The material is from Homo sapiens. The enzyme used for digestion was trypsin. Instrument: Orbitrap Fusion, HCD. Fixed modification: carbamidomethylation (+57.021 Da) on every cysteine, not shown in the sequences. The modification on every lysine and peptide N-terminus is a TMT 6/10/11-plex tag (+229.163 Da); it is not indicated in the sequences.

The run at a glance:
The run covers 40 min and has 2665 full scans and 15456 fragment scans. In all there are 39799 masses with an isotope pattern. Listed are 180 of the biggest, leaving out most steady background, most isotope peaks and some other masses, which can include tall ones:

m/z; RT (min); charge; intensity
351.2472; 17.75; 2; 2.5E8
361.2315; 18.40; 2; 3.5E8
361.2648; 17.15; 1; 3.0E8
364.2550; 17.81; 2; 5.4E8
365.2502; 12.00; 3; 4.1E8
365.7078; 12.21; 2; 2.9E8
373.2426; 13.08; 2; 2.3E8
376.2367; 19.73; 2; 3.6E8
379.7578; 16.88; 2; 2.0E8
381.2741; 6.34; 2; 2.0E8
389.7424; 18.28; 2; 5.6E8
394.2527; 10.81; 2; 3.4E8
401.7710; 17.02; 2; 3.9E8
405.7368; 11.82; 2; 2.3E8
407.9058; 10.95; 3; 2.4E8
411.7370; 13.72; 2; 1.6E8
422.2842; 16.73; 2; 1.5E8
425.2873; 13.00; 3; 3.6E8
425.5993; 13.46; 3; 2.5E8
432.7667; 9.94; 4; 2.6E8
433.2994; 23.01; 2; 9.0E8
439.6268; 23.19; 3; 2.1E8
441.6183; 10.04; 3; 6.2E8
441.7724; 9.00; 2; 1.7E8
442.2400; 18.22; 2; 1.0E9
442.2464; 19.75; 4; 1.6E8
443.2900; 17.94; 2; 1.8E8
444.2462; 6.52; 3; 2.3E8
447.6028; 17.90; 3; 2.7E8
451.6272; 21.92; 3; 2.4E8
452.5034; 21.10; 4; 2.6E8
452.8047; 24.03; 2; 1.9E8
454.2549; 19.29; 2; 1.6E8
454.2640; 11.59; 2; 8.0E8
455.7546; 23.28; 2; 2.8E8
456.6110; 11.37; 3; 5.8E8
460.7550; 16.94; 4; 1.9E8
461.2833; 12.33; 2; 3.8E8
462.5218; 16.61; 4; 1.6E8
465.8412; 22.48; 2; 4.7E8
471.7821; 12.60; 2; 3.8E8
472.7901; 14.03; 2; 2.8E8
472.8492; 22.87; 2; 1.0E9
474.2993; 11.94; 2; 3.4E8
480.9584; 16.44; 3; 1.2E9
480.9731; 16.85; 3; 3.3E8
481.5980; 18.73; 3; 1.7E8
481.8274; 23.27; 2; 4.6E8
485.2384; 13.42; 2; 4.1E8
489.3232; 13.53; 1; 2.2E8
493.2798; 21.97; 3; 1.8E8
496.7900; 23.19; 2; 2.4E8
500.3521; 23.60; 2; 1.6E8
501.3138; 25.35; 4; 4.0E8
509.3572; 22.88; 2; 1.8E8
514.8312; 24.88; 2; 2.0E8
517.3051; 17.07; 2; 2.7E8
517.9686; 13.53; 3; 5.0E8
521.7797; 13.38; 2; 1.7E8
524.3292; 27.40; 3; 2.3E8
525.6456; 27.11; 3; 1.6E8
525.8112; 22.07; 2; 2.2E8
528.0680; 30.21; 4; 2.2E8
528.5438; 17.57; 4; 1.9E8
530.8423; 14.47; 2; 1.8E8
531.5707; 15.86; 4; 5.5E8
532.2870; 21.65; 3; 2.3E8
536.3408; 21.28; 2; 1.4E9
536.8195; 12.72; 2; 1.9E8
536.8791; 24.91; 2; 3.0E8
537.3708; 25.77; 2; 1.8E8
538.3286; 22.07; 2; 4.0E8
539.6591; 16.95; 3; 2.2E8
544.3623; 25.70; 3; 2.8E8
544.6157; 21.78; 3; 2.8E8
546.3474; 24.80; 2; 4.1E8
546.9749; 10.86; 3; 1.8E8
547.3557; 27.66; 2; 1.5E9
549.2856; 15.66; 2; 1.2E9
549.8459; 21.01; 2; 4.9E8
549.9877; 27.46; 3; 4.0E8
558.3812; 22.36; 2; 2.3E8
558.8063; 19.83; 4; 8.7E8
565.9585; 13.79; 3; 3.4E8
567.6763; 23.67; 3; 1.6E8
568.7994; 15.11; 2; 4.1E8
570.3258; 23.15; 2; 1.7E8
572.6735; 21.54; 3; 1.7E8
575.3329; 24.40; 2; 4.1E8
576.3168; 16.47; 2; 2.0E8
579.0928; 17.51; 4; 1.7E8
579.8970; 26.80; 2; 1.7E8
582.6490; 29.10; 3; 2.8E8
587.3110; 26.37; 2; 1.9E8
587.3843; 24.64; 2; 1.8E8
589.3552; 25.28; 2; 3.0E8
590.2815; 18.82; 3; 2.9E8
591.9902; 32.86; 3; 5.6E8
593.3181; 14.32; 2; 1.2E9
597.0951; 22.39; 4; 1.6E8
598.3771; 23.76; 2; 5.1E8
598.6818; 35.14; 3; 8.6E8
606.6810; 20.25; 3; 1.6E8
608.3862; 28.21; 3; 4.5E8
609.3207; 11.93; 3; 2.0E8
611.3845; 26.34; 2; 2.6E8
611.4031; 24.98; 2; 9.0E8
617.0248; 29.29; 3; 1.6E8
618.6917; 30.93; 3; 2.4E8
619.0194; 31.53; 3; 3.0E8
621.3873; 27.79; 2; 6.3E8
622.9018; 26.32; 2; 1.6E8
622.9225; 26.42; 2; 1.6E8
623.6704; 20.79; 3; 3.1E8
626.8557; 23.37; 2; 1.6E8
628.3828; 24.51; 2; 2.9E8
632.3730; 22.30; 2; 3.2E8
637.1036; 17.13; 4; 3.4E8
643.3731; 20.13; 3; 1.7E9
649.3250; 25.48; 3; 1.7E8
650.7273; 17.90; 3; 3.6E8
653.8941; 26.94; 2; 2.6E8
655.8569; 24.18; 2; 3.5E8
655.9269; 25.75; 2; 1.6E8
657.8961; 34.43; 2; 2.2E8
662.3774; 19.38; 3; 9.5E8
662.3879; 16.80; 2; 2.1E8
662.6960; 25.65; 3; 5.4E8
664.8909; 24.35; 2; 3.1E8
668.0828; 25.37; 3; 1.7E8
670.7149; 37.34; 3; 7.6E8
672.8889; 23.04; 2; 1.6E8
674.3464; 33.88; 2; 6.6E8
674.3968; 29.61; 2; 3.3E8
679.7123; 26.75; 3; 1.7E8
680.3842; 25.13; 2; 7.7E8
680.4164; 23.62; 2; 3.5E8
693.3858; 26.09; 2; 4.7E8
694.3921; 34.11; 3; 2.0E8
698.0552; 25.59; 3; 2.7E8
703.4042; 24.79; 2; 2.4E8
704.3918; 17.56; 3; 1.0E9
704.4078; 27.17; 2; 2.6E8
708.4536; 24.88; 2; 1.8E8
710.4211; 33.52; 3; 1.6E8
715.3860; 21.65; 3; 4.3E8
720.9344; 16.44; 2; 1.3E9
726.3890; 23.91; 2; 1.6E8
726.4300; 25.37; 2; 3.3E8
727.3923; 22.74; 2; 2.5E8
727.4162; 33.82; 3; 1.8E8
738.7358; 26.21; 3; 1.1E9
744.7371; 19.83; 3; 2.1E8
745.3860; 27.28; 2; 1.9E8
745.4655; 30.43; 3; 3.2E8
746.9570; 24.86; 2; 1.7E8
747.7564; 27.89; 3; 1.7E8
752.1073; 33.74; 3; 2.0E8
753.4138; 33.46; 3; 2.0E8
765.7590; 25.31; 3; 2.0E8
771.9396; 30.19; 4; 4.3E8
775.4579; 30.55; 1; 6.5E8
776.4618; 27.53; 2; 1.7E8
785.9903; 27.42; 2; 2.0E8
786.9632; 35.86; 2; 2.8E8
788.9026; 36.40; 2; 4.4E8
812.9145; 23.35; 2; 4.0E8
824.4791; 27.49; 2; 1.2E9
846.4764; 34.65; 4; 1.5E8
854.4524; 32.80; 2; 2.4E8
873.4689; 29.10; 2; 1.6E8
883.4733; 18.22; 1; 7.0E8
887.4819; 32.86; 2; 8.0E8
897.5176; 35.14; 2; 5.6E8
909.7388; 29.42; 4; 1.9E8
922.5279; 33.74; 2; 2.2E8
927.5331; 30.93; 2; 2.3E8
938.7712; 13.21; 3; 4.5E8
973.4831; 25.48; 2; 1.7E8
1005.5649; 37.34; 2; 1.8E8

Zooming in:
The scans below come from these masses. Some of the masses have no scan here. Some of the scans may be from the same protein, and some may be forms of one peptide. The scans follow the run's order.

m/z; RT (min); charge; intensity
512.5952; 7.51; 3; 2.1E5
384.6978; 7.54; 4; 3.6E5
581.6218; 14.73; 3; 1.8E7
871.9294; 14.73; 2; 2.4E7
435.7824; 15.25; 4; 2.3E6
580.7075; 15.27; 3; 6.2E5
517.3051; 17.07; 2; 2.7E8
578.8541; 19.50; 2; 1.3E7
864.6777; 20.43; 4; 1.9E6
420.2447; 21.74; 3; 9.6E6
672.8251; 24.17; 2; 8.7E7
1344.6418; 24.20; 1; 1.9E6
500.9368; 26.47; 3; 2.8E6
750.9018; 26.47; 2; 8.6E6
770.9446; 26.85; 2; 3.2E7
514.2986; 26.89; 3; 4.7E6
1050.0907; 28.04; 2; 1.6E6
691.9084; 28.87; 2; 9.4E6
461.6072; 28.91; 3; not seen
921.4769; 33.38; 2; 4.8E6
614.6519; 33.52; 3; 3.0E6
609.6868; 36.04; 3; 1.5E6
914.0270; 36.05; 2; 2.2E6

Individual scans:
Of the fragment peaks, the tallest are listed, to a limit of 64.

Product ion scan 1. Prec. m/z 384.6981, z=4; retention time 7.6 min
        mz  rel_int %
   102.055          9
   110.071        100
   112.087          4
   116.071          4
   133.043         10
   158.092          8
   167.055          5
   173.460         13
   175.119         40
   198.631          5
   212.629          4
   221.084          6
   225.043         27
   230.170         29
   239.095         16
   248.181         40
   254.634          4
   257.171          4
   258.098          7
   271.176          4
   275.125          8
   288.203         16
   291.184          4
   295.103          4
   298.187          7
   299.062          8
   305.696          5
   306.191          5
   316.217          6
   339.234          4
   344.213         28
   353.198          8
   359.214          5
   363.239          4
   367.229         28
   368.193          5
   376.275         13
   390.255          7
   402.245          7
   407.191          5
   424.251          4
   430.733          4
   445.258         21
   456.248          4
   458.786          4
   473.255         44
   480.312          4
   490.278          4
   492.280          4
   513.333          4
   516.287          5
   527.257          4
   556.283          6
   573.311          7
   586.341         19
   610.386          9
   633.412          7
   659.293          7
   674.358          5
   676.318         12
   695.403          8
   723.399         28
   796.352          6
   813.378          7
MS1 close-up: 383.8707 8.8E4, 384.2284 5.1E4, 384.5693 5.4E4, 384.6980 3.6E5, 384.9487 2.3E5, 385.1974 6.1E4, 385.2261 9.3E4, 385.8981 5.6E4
Peptide matches:
1. NEIHHCNNLR (prob. 99%)
Source protein: Testicular spindle-associated protein SHCBP1L (SHCBP1L, Q9BZQ2)
Assignments: 102.055 -> immonium E, 110.071 -> immonium H, 112.087 -> immonium R-NH3, 133.043 -> immonium C(cam), 158.092 -> y1-NH3, 175.119 -> y1, 230.170 -> whole tag, 271.176 -> y2-NH3, 275.125 -> internal-HH, 288.203 -> y2, 316.217 -> a1, 344.213 -> b1, 353.198 -> b4-H2O 2+, 402.245 -> y3, 407.191 -> y6 2+, 430.733 -> b5 2+, 445.258 -> a2, 473.255 -> b2, 516.287 -> y4, 586.341 -> b3, 659.293 -> y5-NH3, 676.318 -> y5, 695.403 -> a4, 723.399 -> b4, 796.352 -> y6-NH3, 813.378 -> y6

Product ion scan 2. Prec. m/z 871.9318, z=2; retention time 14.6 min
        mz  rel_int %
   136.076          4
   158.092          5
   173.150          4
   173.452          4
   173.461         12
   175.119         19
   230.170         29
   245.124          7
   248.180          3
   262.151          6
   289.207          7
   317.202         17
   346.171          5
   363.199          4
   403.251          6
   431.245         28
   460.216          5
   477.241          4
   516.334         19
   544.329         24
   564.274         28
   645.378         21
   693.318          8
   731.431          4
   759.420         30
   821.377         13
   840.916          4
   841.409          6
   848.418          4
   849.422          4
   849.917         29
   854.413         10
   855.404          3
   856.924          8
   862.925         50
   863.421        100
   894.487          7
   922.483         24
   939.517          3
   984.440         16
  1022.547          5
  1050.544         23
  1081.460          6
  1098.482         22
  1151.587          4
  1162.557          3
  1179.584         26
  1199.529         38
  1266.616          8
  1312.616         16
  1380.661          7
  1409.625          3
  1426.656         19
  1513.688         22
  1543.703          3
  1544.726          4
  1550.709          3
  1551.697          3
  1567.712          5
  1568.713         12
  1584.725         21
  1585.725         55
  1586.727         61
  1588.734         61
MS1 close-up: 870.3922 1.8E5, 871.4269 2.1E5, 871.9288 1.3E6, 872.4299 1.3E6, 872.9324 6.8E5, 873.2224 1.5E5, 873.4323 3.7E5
Peptide matches:
1. SNLTNYQESNTSR (prob. 99%)
Source protein: Tektin-3 (TEKT3, Q9BXF9)
Assignments: 136.076 -> immonium Y, 158.092 -> y1-NH3, 175.119 -> y1, 230.170 -> whole tag, 245.124 -> y2-NH3, 262.151 -> y2, 289.207 -> a1, 317.202 -> b1, 346.171 -> y3-NH3, 363.199 -> y3, 403.251 -> a2, 431.245 -> b2, 460.216 -> y4-NH3, 477.241 -> y4, 516.334 -> a3, 544.329 -> b3, 564.274 -> y5, 645.378 -> b4, 693.318 -> y6, 759.420 -> b5, 821.377 -> y7, 862.925 -> prec-H2O 2+, 863.421 -> prec-NH3 2+, 894.487 -> a6, 922.483 -> b6, 984.440 -> y8, 1022.547 -> a7, 1050.544 -> b7, 1081.460 -> y9-NH3, 1098.482 -> y9, 1151.587 -> a8, 1162.557 -> b8-NH3, 1179.584 -> b8, 1199.529 -> y10, 1266.616 -> b9, 1312.616 -> y11, 1380.661 -> b10, 1409.625 -> y12-NH3, 1426.656 -> y12

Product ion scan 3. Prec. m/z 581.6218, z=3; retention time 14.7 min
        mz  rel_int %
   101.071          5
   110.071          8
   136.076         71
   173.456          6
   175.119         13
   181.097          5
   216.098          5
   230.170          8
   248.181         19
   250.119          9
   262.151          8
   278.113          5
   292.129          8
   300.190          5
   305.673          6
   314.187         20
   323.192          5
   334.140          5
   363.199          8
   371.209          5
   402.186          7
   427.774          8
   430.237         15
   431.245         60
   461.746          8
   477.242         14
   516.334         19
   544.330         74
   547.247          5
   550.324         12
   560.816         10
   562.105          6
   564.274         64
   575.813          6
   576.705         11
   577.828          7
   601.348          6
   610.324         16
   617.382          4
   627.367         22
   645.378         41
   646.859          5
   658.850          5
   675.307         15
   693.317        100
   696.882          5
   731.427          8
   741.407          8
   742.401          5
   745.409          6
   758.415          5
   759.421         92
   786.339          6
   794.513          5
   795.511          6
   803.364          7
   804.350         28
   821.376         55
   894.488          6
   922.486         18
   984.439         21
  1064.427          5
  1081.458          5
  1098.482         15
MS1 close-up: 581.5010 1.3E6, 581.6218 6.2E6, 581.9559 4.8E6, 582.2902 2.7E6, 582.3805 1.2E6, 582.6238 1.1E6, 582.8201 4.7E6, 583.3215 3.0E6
The same neutral mass as scan 2, in a different charge state and at about the same time. Shared peaks include scan 2's y2, y3, y4, y5, y6, y7, y8 and y9.
Peptide matches:
1. SNLTNYQESNTSR (prob. 99%)
Source protein: Tektin-3 (TEKT3, Q9BXF9)
Assignments: 101.071 -> immonium Q, 136.076 -> immonium Y, 175.119 -> y1, 216.098 -> internal-TN, 230.170 -> whole tag, 250.119 -> internal-NY-CO, 262.151 -> y2, 278.113 -> internal-NY, 292.129 -> internal-YQ, 363.199 -> y3, 402.186 -> y7-H2O 2+, 431.245 -> b2, 477.242 -> y4, 516.334 -> a3, 544.330 -> b3, 547.247 -> y5-NH3, 564.274 -> y5, 617.382 -> a4, 627.367 -> b4-H2O, 645.378 -> b4, 675.307 -> y6-H2O, 693.317 -> y6, 731.427 -> a5, 741.407 -> b5-H2O, 742.401 -> b5-NH3, 759.421 -> b5, 803.364 -> y7-H2O, 804.350 -> y7-NH3, 821.376 -> y7, 894.488 -> a6, 922.486 -> b6, 984.439 -> y8, 1081.458 -> y9-NH3, 1098.482 -> y9

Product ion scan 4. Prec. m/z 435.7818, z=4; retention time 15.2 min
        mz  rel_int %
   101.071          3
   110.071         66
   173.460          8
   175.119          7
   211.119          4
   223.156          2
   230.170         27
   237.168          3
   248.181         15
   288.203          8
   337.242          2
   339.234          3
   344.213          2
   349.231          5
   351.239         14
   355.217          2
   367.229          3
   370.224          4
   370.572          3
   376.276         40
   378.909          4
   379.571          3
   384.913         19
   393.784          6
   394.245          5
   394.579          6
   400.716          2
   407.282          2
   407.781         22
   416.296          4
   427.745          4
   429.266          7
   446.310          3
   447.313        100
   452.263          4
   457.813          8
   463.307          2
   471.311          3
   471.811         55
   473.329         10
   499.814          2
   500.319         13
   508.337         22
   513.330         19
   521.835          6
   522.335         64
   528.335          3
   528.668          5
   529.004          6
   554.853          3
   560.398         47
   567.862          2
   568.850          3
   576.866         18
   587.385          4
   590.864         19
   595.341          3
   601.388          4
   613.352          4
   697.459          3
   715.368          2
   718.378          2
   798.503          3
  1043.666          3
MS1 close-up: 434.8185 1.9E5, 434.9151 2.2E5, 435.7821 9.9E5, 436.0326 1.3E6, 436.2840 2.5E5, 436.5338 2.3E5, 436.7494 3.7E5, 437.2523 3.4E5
Peptide matches:
1. NKIQTHLAK (prob. 99%)
Source protein: Tektin-3 (TEKT3, Q9BXF9)
Assignments: 101.071 -> immonium Q, 110.071 -> immonium H, 230.170 -> whole tag, 344.213 -> b1, 349.231 -> y4 2+, 351.239 -> b2 2+, 376.276 -> y1, 394.245 -> b6 3+, 394.579 -> b6 3+ M+1, 407.781 -> b3 2+, 447.313 -> y2, 471.811 -> b4 2+, 513.330 -> b5-H2O 2+, 522.335 -> b5 2+, 560.398 -> y3, 590.864 -> b6 2+, 697.459 -> y4, 798.503 -> y5, 1043.666 -> b5

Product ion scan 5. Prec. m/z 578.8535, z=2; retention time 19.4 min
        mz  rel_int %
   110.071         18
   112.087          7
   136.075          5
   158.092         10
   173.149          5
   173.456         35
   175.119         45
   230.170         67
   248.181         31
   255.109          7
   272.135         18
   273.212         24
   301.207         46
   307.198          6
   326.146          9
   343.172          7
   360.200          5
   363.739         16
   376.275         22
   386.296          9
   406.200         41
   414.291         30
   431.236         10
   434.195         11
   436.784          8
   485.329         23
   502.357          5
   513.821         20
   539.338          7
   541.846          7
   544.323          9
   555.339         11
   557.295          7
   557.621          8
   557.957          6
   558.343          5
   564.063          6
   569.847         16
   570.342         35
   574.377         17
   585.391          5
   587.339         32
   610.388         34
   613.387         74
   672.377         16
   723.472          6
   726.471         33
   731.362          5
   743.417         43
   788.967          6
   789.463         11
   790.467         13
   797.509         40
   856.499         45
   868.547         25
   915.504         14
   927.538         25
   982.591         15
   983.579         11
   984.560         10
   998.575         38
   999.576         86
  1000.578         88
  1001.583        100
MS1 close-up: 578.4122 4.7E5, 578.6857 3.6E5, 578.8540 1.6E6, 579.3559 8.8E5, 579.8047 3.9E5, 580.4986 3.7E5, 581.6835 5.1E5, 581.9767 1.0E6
Peptide matches:
1. AIAQLAANR (prob. 99%)
Source protein: Tektin-3 (TEKT3, Q9BXF9)
Assignments: 112.087 -> immonium R-NH3, 158.092 -> y1-NH3, 175.119 -> y1, 230.170 -> whole tag, 272.135 -> y2-NH3, 273.212 -> a1, 301.207 -> b1, 343.172 -> y3-NH3, 360.200 -> y3, 386.296 -> a2, 414.291 -> b2, 431.236 -> y4, 485.329 -> b3, 544.323 -> y5, 569.847 -> prec-H2O 2+, 570.342 -> prec-NH3 2+, 585.391 -> a4, 613.387 -> b4, 672.377 -> y6, 726.471 -> b5, 743.417 -> y7, 797.509 -> b6, 856.499 -> y8, 868.547 -> b7, 982.591 -> b8

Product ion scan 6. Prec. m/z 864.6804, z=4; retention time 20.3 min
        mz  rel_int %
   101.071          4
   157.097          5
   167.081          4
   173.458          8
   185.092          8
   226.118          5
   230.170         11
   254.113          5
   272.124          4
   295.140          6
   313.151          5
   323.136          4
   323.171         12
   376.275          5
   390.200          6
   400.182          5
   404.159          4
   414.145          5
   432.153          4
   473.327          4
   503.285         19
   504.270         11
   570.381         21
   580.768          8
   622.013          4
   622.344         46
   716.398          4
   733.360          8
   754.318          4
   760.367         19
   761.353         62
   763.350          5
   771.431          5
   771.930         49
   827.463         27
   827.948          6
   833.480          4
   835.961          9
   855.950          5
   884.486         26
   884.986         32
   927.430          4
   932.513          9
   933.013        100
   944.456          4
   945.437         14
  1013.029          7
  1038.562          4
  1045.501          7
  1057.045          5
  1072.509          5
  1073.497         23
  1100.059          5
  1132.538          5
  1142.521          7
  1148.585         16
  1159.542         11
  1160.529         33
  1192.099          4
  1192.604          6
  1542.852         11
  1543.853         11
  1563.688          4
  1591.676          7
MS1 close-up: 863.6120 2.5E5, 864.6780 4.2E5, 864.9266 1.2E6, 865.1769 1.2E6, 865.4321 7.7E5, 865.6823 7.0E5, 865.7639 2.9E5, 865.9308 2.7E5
Peptide matches:
1. CLPCPSQ(deam)SPSSCPPQPCTKPCPPK (prob. 60%)
2. CLPCPSQSPSSCPPQPCTKPCPPK selected as M+1 (prob. 10%)
Deamidation and a 13C precursor both add about 1 Da.
Source protein: Late cornified envelope-like proline-rich protein 1 (LELP1, Q5T871), if the peptide is right
Assignments (top candidate): 101.071 -> immonium Q, 157.097 -> internal-PS-CO, 167.081 -> internal-PS-H2O, 185.092 -> internal-PS, 226.118 -> internal-PQ, 230.170 -> whole tag, 254.113 -> internal-SPS-H2O, 272.124 -> internal-SPS, 323.171 -> internal-PPQ, 376.275 -> y1, 390.200 -> b1, 432.153 -> internal-PSSC, 473.327 -> y2, 503.285 -> b2, 570.381 -> y3, 622.344 -> y12 3+, 716.398 -> internal-PCTK, 760.367 -> b4, 771.930 -> y9 2+, 827.463 -> y5, 835.961 -> y10 2+, 884.486 -> y11 2+, 884.986 -> y11 2+ M+1, 933.013 -> y12 2+, 944.456 -> b6, 1013.029 -> y13 2+, 1045.501 -> a7, 1073.497 -> b7, 1100.059 -> y15 2+, 1132.538 -> a8, 1142.521 -> b8-H2O, 1148.585 -> y16 2+, 1160.529 -> b8, 1192.099 -> y17 2+, 1192.604 -> y17 2+ M+1, 1542.852 -> y9, 1543.853 -> y9 M+1, 1563.688 -> a12, 1591.676 -> b12

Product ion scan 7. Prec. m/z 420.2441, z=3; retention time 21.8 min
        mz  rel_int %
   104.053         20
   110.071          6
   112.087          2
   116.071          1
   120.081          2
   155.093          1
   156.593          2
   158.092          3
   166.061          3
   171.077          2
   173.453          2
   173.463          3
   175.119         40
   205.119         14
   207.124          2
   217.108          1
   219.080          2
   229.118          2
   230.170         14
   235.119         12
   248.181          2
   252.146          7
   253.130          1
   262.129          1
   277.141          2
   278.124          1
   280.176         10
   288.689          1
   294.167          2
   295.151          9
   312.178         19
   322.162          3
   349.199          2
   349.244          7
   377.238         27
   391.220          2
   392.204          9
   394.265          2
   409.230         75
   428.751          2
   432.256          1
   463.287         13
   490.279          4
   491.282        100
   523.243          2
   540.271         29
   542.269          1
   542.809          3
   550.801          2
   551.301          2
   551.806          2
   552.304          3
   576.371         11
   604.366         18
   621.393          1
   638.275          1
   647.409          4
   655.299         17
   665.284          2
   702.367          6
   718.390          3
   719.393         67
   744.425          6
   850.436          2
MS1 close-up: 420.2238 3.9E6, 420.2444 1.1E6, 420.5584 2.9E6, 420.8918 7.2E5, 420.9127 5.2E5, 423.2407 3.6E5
Peptide matches: not identified
Several fragments fit a peptide of similar m/z: FNIDMPHR/3 at m/z 420.22, with 175.119 -> y1, 312.178 -> y2, 409.230 -> y3, 491.282 -> b2, 540.271 -> y4, 604.366 -> b3, 655.299 -> y5, 719.393 -> b4, 850.436 -> b5

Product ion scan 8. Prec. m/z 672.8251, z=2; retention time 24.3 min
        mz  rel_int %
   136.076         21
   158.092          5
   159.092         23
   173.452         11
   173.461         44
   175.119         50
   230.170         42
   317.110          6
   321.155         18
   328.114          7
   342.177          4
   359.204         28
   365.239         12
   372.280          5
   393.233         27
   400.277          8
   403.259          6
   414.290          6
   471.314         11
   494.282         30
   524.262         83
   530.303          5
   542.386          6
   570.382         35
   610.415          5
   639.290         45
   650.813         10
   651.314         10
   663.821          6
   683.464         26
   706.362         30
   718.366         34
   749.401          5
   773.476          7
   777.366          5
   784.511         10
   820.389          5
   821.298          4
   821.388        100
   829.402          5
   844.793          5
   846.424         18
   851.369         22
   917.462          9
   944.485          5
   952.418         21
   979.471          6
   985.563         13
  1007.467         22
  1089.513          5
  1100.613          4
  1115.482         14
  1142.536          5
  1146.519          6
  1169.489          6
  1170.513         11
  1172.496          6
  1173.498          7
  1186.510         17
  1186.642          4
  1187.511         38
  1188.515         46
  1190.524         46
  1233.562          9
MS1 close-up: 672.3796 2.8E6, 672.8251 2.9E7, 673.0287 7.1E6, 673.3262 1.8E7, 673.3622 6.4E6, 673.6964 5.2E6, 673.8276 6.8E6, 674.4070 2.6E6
Peptide matches:
1. YTPDDWYR (prob. 99%)
Source protein: Tektin-3 (TEKT3, Q9BXF9)
Assignments: 136.076 -> immonium Y, 158.092 -> y1-NH3, 159.092 -> immonium W, 175.119 -> y1, 230.170 -> whole tag, 321.155 -> y2-NH3, 328.114 -> internal-PDD, 365.239 -> a1, 393.233 -> b1, 494.282 -> b2, 524.262 -> y3, 639.290 -> y4, 663.821 -> prec-H2O 2+, 706.362 -> b4, 821.388 -> b5, 851.369 -> y6, 952.418 -> y7, 979.471 -> a6, 1007.467 -> b6

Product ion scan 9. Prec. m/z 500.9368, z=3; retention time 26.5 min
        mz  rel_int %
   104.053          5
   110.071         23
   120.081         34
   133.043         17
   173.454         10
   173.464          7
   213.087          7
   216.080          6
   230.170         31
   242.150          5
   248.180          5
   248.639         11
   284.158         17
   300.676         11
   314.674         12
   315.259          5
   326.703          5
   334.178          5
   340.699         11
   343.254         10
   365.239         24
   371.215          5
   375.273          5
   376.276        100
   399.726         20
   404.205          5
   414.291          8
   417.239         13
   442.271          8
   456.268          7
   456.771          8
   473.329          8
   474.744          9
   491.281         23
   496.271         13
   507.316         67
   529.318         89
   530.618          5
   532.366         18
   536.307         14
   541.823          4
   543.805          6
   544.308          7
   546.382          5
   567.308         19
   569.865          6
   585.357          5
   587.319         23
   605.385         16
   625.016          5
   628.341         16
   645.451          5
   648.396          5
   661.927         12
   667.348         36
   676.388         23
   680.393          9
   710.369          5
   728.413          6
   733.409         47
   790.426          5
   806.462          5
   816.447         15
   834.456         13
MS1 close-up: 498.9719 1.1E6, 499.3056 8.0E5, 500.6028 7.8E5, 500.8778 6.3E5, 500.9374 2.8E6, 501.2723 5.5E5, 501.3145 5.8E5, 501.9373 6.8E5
Peptide matches:
1. LADFGTCMK (prob. 99%)
Source protein: Rho-associated protein kinase 1 (ROCK1, Q13464) (or a close relative)
Assignments: 104.053 -> immonium M, 120.081 -> immonium F, 133.043 -> immonium C(cam), 230.170 -> whole tag, 315.259 -> a1, 334.178 -> y3 2+, 343.254 -> b1, 376.276 -> y1, 404.205 -> y5-H2O 2+, 414.291 -> b2, 507.316 -> y2, 529.318 -> b3, 648.396 -> a4, 667.348 -> y3, 676.388 -> b4, 733.409 -> b5, 806.462 -> a6, 816.447 -> b6-H2O, 834.456 -> b6

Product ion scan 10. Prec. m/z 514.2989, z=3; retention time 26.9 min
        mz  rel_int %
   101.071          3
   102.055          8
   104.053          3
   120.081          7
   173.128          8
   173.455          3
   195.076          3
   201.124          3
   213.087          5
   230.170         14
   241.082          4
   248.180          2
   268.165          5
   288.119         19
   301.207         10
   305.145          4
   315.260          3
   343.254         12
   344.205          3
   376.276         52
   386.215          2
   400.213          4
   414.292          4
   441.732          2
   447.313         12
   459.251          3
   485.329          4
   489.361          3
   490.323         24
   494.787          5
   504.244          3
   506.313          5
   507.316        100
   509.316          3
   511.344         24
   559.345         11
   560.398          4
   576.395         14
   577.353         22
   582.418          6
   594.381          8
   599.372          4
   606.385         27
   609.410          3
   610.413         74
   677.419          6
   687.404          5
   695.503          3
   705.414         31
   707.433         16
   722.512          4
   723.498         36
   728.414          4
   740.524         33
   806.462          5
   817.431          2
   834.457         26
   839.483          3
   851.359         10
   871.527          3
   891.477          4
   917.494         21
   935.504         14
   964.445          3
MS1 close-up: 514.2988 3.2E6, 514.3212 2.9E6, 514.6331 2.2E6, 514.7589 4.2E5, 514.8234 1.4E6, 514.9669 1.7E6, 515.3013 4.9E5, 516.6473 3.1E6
Peptide matches:
1. LFSQETVMK (prob. 99%)
Source protein: Adipocyte plasma membrane-associated protein (APMAP, Q9HDC9)
Assignments: 101.071 -> immonium Q, 102.055 -> immonium E, 104.053 -> immonium M, 120.081 -> immonium F, 173.128 -> internal-TV-CO, 201.124 -> internal-TV, 230.170 -> whole tag, 315.260 -> a1, 343.254 -> b1, 376.276 -> y1, 490.323 -> b2, 507.316 -> y2, 559.345 -> b3-H2O, 577.353 -> b3, 606.385 -> y3, 677.419 -> a4, 687.404 -> b4-H2O, 705.414 -> b4, 707.433 -> y4, 806.462 -> a5, 817.431 -> b5-NH3, 834.457 -> b5, 917.494 -> b6-H2O, 935.504 -> b6

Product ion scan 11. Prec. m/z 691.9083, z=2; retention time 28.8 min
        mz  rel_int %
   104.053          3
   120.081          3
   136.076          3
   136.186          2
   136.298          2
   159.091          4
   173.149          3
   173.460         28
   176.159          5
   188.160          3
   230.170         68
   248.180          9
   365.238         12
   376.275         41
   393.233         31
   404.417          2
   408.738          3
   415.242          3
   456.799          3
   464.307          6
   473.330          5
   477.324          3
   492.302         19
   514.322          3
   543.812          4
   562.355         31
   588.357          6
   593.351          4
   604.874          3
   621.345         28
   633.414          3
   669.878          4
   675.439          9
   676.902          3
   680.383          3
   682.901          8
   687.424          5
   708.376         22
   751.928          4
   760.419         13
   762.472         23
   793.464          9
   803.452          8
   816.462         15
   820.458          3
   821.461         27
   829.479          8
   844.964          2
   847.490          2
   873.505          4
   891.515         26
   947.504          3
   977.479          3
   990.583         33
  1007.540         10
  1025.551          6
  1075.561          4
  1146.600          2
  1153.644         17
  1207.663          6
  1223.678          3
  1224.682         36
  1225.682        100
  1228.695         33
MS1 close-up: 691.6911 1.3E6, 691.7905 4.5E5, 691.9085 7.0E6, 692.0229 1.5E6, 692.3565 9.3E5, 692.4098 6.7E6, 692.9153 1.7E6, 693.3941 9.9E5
Peptide matches:
1. YVESLWK (prob. 99%)
Source protein: Cytosolic phospholipase A2 (PLA2G4A, P47712)
Assignments: 136.076 -> immonium Y, 159.091 -> immonium W, 230.170 -> whole tag, 365.238 -> a1, 376.275 -> y1, 393.233 -> b1, 464.307 -> a2, 492.302 -> b2, 562.355 -> y2, 593.351 -> a3, 621.345 -> b3, 675.439 -> y3, 680.383 -> a4, 682.901 -> prec-H2O 2+, 708.376 -> b4, 762.472 -> y4, 793.464 -> a5, 803.452 -> b5-H2O, 821.461 -> b5, 873.505 -> y5-H2O, 891.515 -> y5, 990.583 -> y6, 1007.540 -> b6

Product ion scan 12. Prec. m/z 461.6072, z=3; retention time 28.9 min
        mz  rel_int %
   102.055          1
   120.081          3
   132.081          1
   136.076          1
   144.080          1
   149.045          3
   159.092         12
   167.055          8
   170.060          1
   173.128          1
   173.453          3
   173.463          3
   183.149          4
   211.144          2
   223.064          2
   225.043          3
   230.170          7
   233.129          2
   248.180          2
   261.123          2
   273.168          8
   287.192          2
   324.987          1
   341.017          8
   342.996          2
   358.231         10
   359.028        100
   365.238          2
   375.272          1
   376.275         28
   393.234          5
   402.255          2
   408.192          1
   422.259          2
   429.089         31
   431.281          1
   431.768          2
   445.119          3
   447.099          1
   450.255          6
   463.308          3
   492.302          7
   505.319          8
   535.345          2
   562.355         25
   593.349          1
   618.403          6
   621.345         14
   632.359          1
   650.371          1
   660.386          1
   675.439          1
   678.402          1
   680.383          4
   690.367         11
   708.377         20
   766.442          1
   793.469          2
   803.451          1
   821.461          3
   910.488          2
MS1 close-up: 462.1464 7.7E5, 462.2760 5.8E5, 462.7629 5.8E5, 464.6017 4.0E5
The same neutral mass as scan 11, at another charge and at about the same time. Recurring here: that scan's b1, b2, b3, b4, b5, y1, y2 and y3.
Peptide matches:
1. YVESLWK (prob. 99%)
Source protein: Cytosolic phospholipase A2 (PLA2G4A, P47712)
Assignments: 102.055 -> immonium E, 136.076 -> immonium Y, 159.092 -> immonium W, 230.170 -> whole tag, 273.168 -> y2-NH3 2+, 365.238 -> a1, 376.275 -> y1, 393.234 -> b1, 492.302 -> b2, 562.355 -> y2, 593.349 -> a3, 621.345 -> b3, 675.439 -> y3, 680.383 -> a4, 690.367 -> b4-H2O, 708.377 -> b4, 793.469 -> a5, 803.451 -> b5-H2O, 821.461 -> b5

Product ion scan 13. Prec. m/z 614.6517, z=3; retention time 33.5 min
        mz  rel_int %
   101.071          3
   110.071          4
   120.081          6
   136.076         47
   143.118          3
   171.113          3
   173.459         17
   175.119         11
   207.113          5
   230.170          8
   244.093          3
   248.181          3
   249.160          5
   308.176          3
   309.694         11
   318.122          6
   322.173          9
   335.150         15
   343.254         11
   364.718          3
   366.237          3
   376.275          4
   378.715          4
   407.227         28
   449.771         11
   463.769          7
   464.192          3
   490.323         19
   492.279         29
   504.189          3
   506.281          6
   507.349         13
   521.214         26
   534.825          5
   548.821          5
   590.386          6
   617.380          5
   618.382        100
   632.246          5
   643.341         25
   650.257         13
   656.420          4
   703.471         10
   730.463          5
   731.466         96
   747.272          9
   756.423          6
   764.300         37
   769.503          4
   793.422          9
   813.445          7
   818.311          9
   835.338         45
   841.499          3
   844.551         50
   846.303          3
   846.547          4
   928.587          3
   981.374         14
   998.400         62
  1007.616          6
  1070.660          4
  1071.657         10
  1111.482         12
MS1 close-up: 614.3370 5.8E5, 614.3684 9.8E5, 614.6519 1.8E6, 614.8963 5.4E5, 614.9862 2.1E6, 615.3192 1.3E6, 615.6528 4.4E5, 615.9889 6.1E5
Peptide matches:
1. IFQILYANEGECR (prob. 99%)
Source protein: Rho-associated protein kinase 1 (ROCK1, Q13464)
Assignments: 101.071 -> immonium Q, 120.081 -> immonium F, 136.076 -> immonium Y, 175.119 -> y1, 230.170 -> whole tag, 244.093 -> internal-NE, 318.122 -> y2-NH3, 335.150 -> y2, 343.254 -> b1, 464.192 -> y3, 490.323 -> b2, 504.189 -> y4-NH3, 521.214 -> y4, 590.386 -> a3, 618.382 -> b3, 632.246 -> y5-H2O, 650.257 -> y5, 703.471 -> a4, 731.466 -> b4, 747.272 -> y6-NH3, 764.300 -> y6, 818.311 -> y7-NH3, 835.338 -> y7, 844.551 -> b5, 981.374 -> y8-NH3, 998.400 -> y8, 1007.616 -> b6, 1111.482 -> y9

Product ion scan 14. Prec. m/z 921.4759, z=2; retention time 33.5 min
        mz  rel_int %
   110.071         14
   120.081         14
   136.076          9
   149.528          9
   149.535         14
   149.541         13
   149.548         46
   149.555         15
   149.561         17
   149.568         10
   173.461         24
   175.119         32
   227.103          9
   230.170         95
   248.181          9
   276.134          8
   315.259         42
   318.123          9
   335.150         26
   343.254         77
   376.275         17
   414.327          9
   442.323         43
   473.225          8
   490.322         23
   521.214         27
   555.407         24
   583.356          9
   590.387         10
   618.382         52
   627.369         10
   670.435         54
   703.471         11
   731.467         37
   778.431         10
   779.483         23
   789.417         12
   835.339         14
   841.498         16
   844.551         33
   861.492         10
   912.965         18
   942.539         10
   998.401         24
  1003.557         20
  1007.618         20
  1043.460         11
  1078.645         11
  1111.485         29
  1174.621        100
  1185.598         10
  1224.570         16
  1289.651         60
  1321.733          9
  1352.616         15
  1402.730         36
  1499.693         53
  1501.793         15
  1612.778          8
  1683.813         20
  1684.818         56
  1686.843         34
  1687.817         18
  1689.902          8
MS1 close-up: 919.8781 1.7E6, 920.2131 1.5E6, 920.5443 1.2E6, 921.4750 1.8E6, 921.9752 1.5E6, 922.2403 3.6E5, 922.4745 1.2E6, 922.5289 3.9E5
Same neutral mass as scan 13, at another charge and at about the same time. The peaks in common include scan 13's b5, b6, y1, y2, y4, y7, y8 and y9.
Peptide matches:
1. IFQILYANEGECR (prob. 99%)
Source protein: Rho-associated protein kinase 1 (ROCK1, Q13464)
Assignments: 120.081 -> immonium F, 136.076 -> immonium Y, 175.119 -> y1, 230.170 -> whole tag, 315.259 -> a1, 318.123 -> y2-NH3, 335.150 -> y2, 343.254 -> b1, 490.322 -> b2, 521.214 -> y4, 590.387 -> a3, 618.382 -> b3, 703.471 -> a4, 731.467 -> b4, 835.339 -> y7, 844.551 -> b5, 912.965 -> prec-NH3 2+, 998.401 -> y8, 1007.618 -> b6, 1078.645 -> b7, 1111.485 -> y9, 1224.570 -> y10, 1321.733 -> b9, 1352.616 -> y11, 1499.693 -> y12

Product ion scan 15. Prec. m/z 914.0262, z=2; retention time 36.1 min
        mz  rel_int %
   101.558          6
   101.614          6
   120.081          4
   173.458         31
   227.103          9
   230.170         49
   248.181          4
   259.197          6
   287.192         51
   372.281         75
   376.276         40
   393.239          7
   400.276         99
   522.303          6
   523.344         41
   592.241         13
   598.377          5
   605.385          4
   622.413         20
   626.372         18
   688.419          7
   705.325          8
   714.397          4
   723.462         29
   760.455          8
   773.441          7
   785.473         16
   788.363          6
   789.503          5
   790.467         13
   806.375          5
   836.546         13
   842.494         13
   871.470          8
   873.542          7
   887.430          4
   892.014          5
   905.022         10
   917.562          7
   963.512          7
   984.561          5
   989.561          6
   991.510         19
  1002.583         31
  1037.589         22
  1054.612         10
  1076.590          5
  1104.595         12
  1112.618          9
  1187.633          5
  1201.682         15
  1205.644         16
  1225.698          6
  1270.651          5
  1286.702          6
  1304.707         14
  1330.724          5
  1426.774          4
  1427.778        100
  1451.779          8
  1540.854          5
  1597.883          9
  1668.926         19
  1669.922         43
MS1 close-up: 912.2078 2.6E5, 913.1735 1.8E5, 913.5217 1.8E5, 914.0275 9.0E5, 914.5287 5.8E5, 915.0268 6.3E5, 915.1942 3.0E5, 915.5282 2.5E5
Peptide matches:
1. GIPEFW(diox)LTVFK (prob. 90%)
Source protein: Nucleosome assembly protein 1-like 1 (NAP1L1, P55209)
Assignments: 120.081 -> immonium F, 227.103 -> internal-PE, 230.170 -> whole tag, 259.197 -> a1, 287.192 -> b1, 372.281 -> a2, 376.276 -> y1, 400.276 -> b2, 523.344 -> y2, 592.241 -> internal-PEFW(diox), 598.377 -> a4, 605.385 -> y3-NH3, 622.413 -> y3, 626.372 -> b4, 705.325 -> internal-PEFW(diox)L, 714.397 -> y9 2+, 723.462 -> y4, 773.441 -> b5, 806.375 -> internal-PEFW(diox)LT, 836.546 -> y5, 905.022 -> prec-H2O 2+, 963.512 -> a6, 991.510 -> b6, 1037.589 -> y6-NH3, 1054.612 -> y6, 1104.595 -> b7, 1187.633 -> b8-H2O, 1201.682 -> y7, 1205.644 -> b8, 1286.702 -> b9-H2O, 1304.707 -> b9, 1330.724 -> y8, 1427.778 -> y9, 1451.779 -> b10, 1540.854 -> y10

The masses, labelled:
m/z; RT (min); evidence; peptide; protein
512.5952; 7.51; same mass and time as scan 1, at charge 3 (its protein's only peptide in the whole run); NEIHHCNNLR; SHCBP1L (rests on one peptide)
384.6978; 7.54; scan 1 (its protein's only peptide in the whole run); NEIHHCNNLR; SHCBP1L (rests on one peptide)
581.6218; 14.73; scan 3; SNLTNYQESNTSR; TEKT3
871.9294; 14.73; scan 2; SNLTNYQESNTSR; TEKT3
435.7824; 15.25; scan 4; NKIQTHLAK; TEKT3
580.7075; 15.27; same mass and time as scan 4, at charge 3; NKIQTHLAK; TEKT3
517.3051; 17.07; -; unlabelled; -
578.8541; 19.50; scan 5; AIAQLAANR; TEKT3
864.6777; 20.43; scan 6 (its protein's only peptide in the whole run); CLPCPSQ(deam)SPSSCPPQPCTKPCPPK (uncertain); LELP1, if the peptide is right (rests on one peptide)
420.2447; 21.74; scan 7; unlabelled; -
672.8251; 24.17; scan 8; YTPDDWYR; TEKT3
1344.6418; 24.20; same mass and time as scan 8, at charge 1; YTPDDWYR; TEKT3
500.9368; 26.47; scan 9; LADFGTCMK; ROCK1 (or a close relative)
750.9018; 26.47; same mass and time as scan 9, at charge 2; LADFGTCMK; ROCK1 (or a close relative)
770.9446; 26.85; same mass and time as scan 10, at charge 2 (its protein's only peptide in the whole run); LFSQETVMK; APMAP (rests on one peptide)
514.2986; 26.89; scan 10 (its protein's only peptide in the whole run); LFSQETVMK; APMAP (rests on one peptide)
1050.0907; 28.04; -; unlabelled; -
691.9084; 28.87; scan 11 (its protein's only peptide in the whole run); YVESLWK; PLA2G4A (rests on one peptide)
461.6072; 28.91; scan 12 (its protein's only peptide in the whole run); YVESLWK; PLA2G4A (rests on one peptide)
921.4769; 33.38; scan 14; IFQILYANEGECR; ROCK1
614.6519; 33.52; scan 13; IFQILYANEGECR; ROCK1
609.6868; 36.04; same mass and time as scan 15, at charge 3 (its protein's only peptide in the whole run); GIPEFW(diox)LTVFK; NAP1L1 (rests on one peptide)
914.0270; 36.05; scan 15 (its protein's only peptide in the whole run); GIPEFW(diox)LTVFK; NAP1L1 (rests on one peptide)

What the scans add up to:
- Scans 2, 3, 4, 5 and 8: 4 peptides of Tektin-3 (TEKT3, Q9BXF9). These scans cover residues 94-114, 240-248 and 359-367 of its 490 residues.
- Scans 9, 13 and 14: 2 peptides of Rho-associated protein kinase 1 (ROCK1, Q13464). These scans cover residues 214-222 and 1195-1207 of its 1354 residues. 1 of the peptides could also come from a close relative.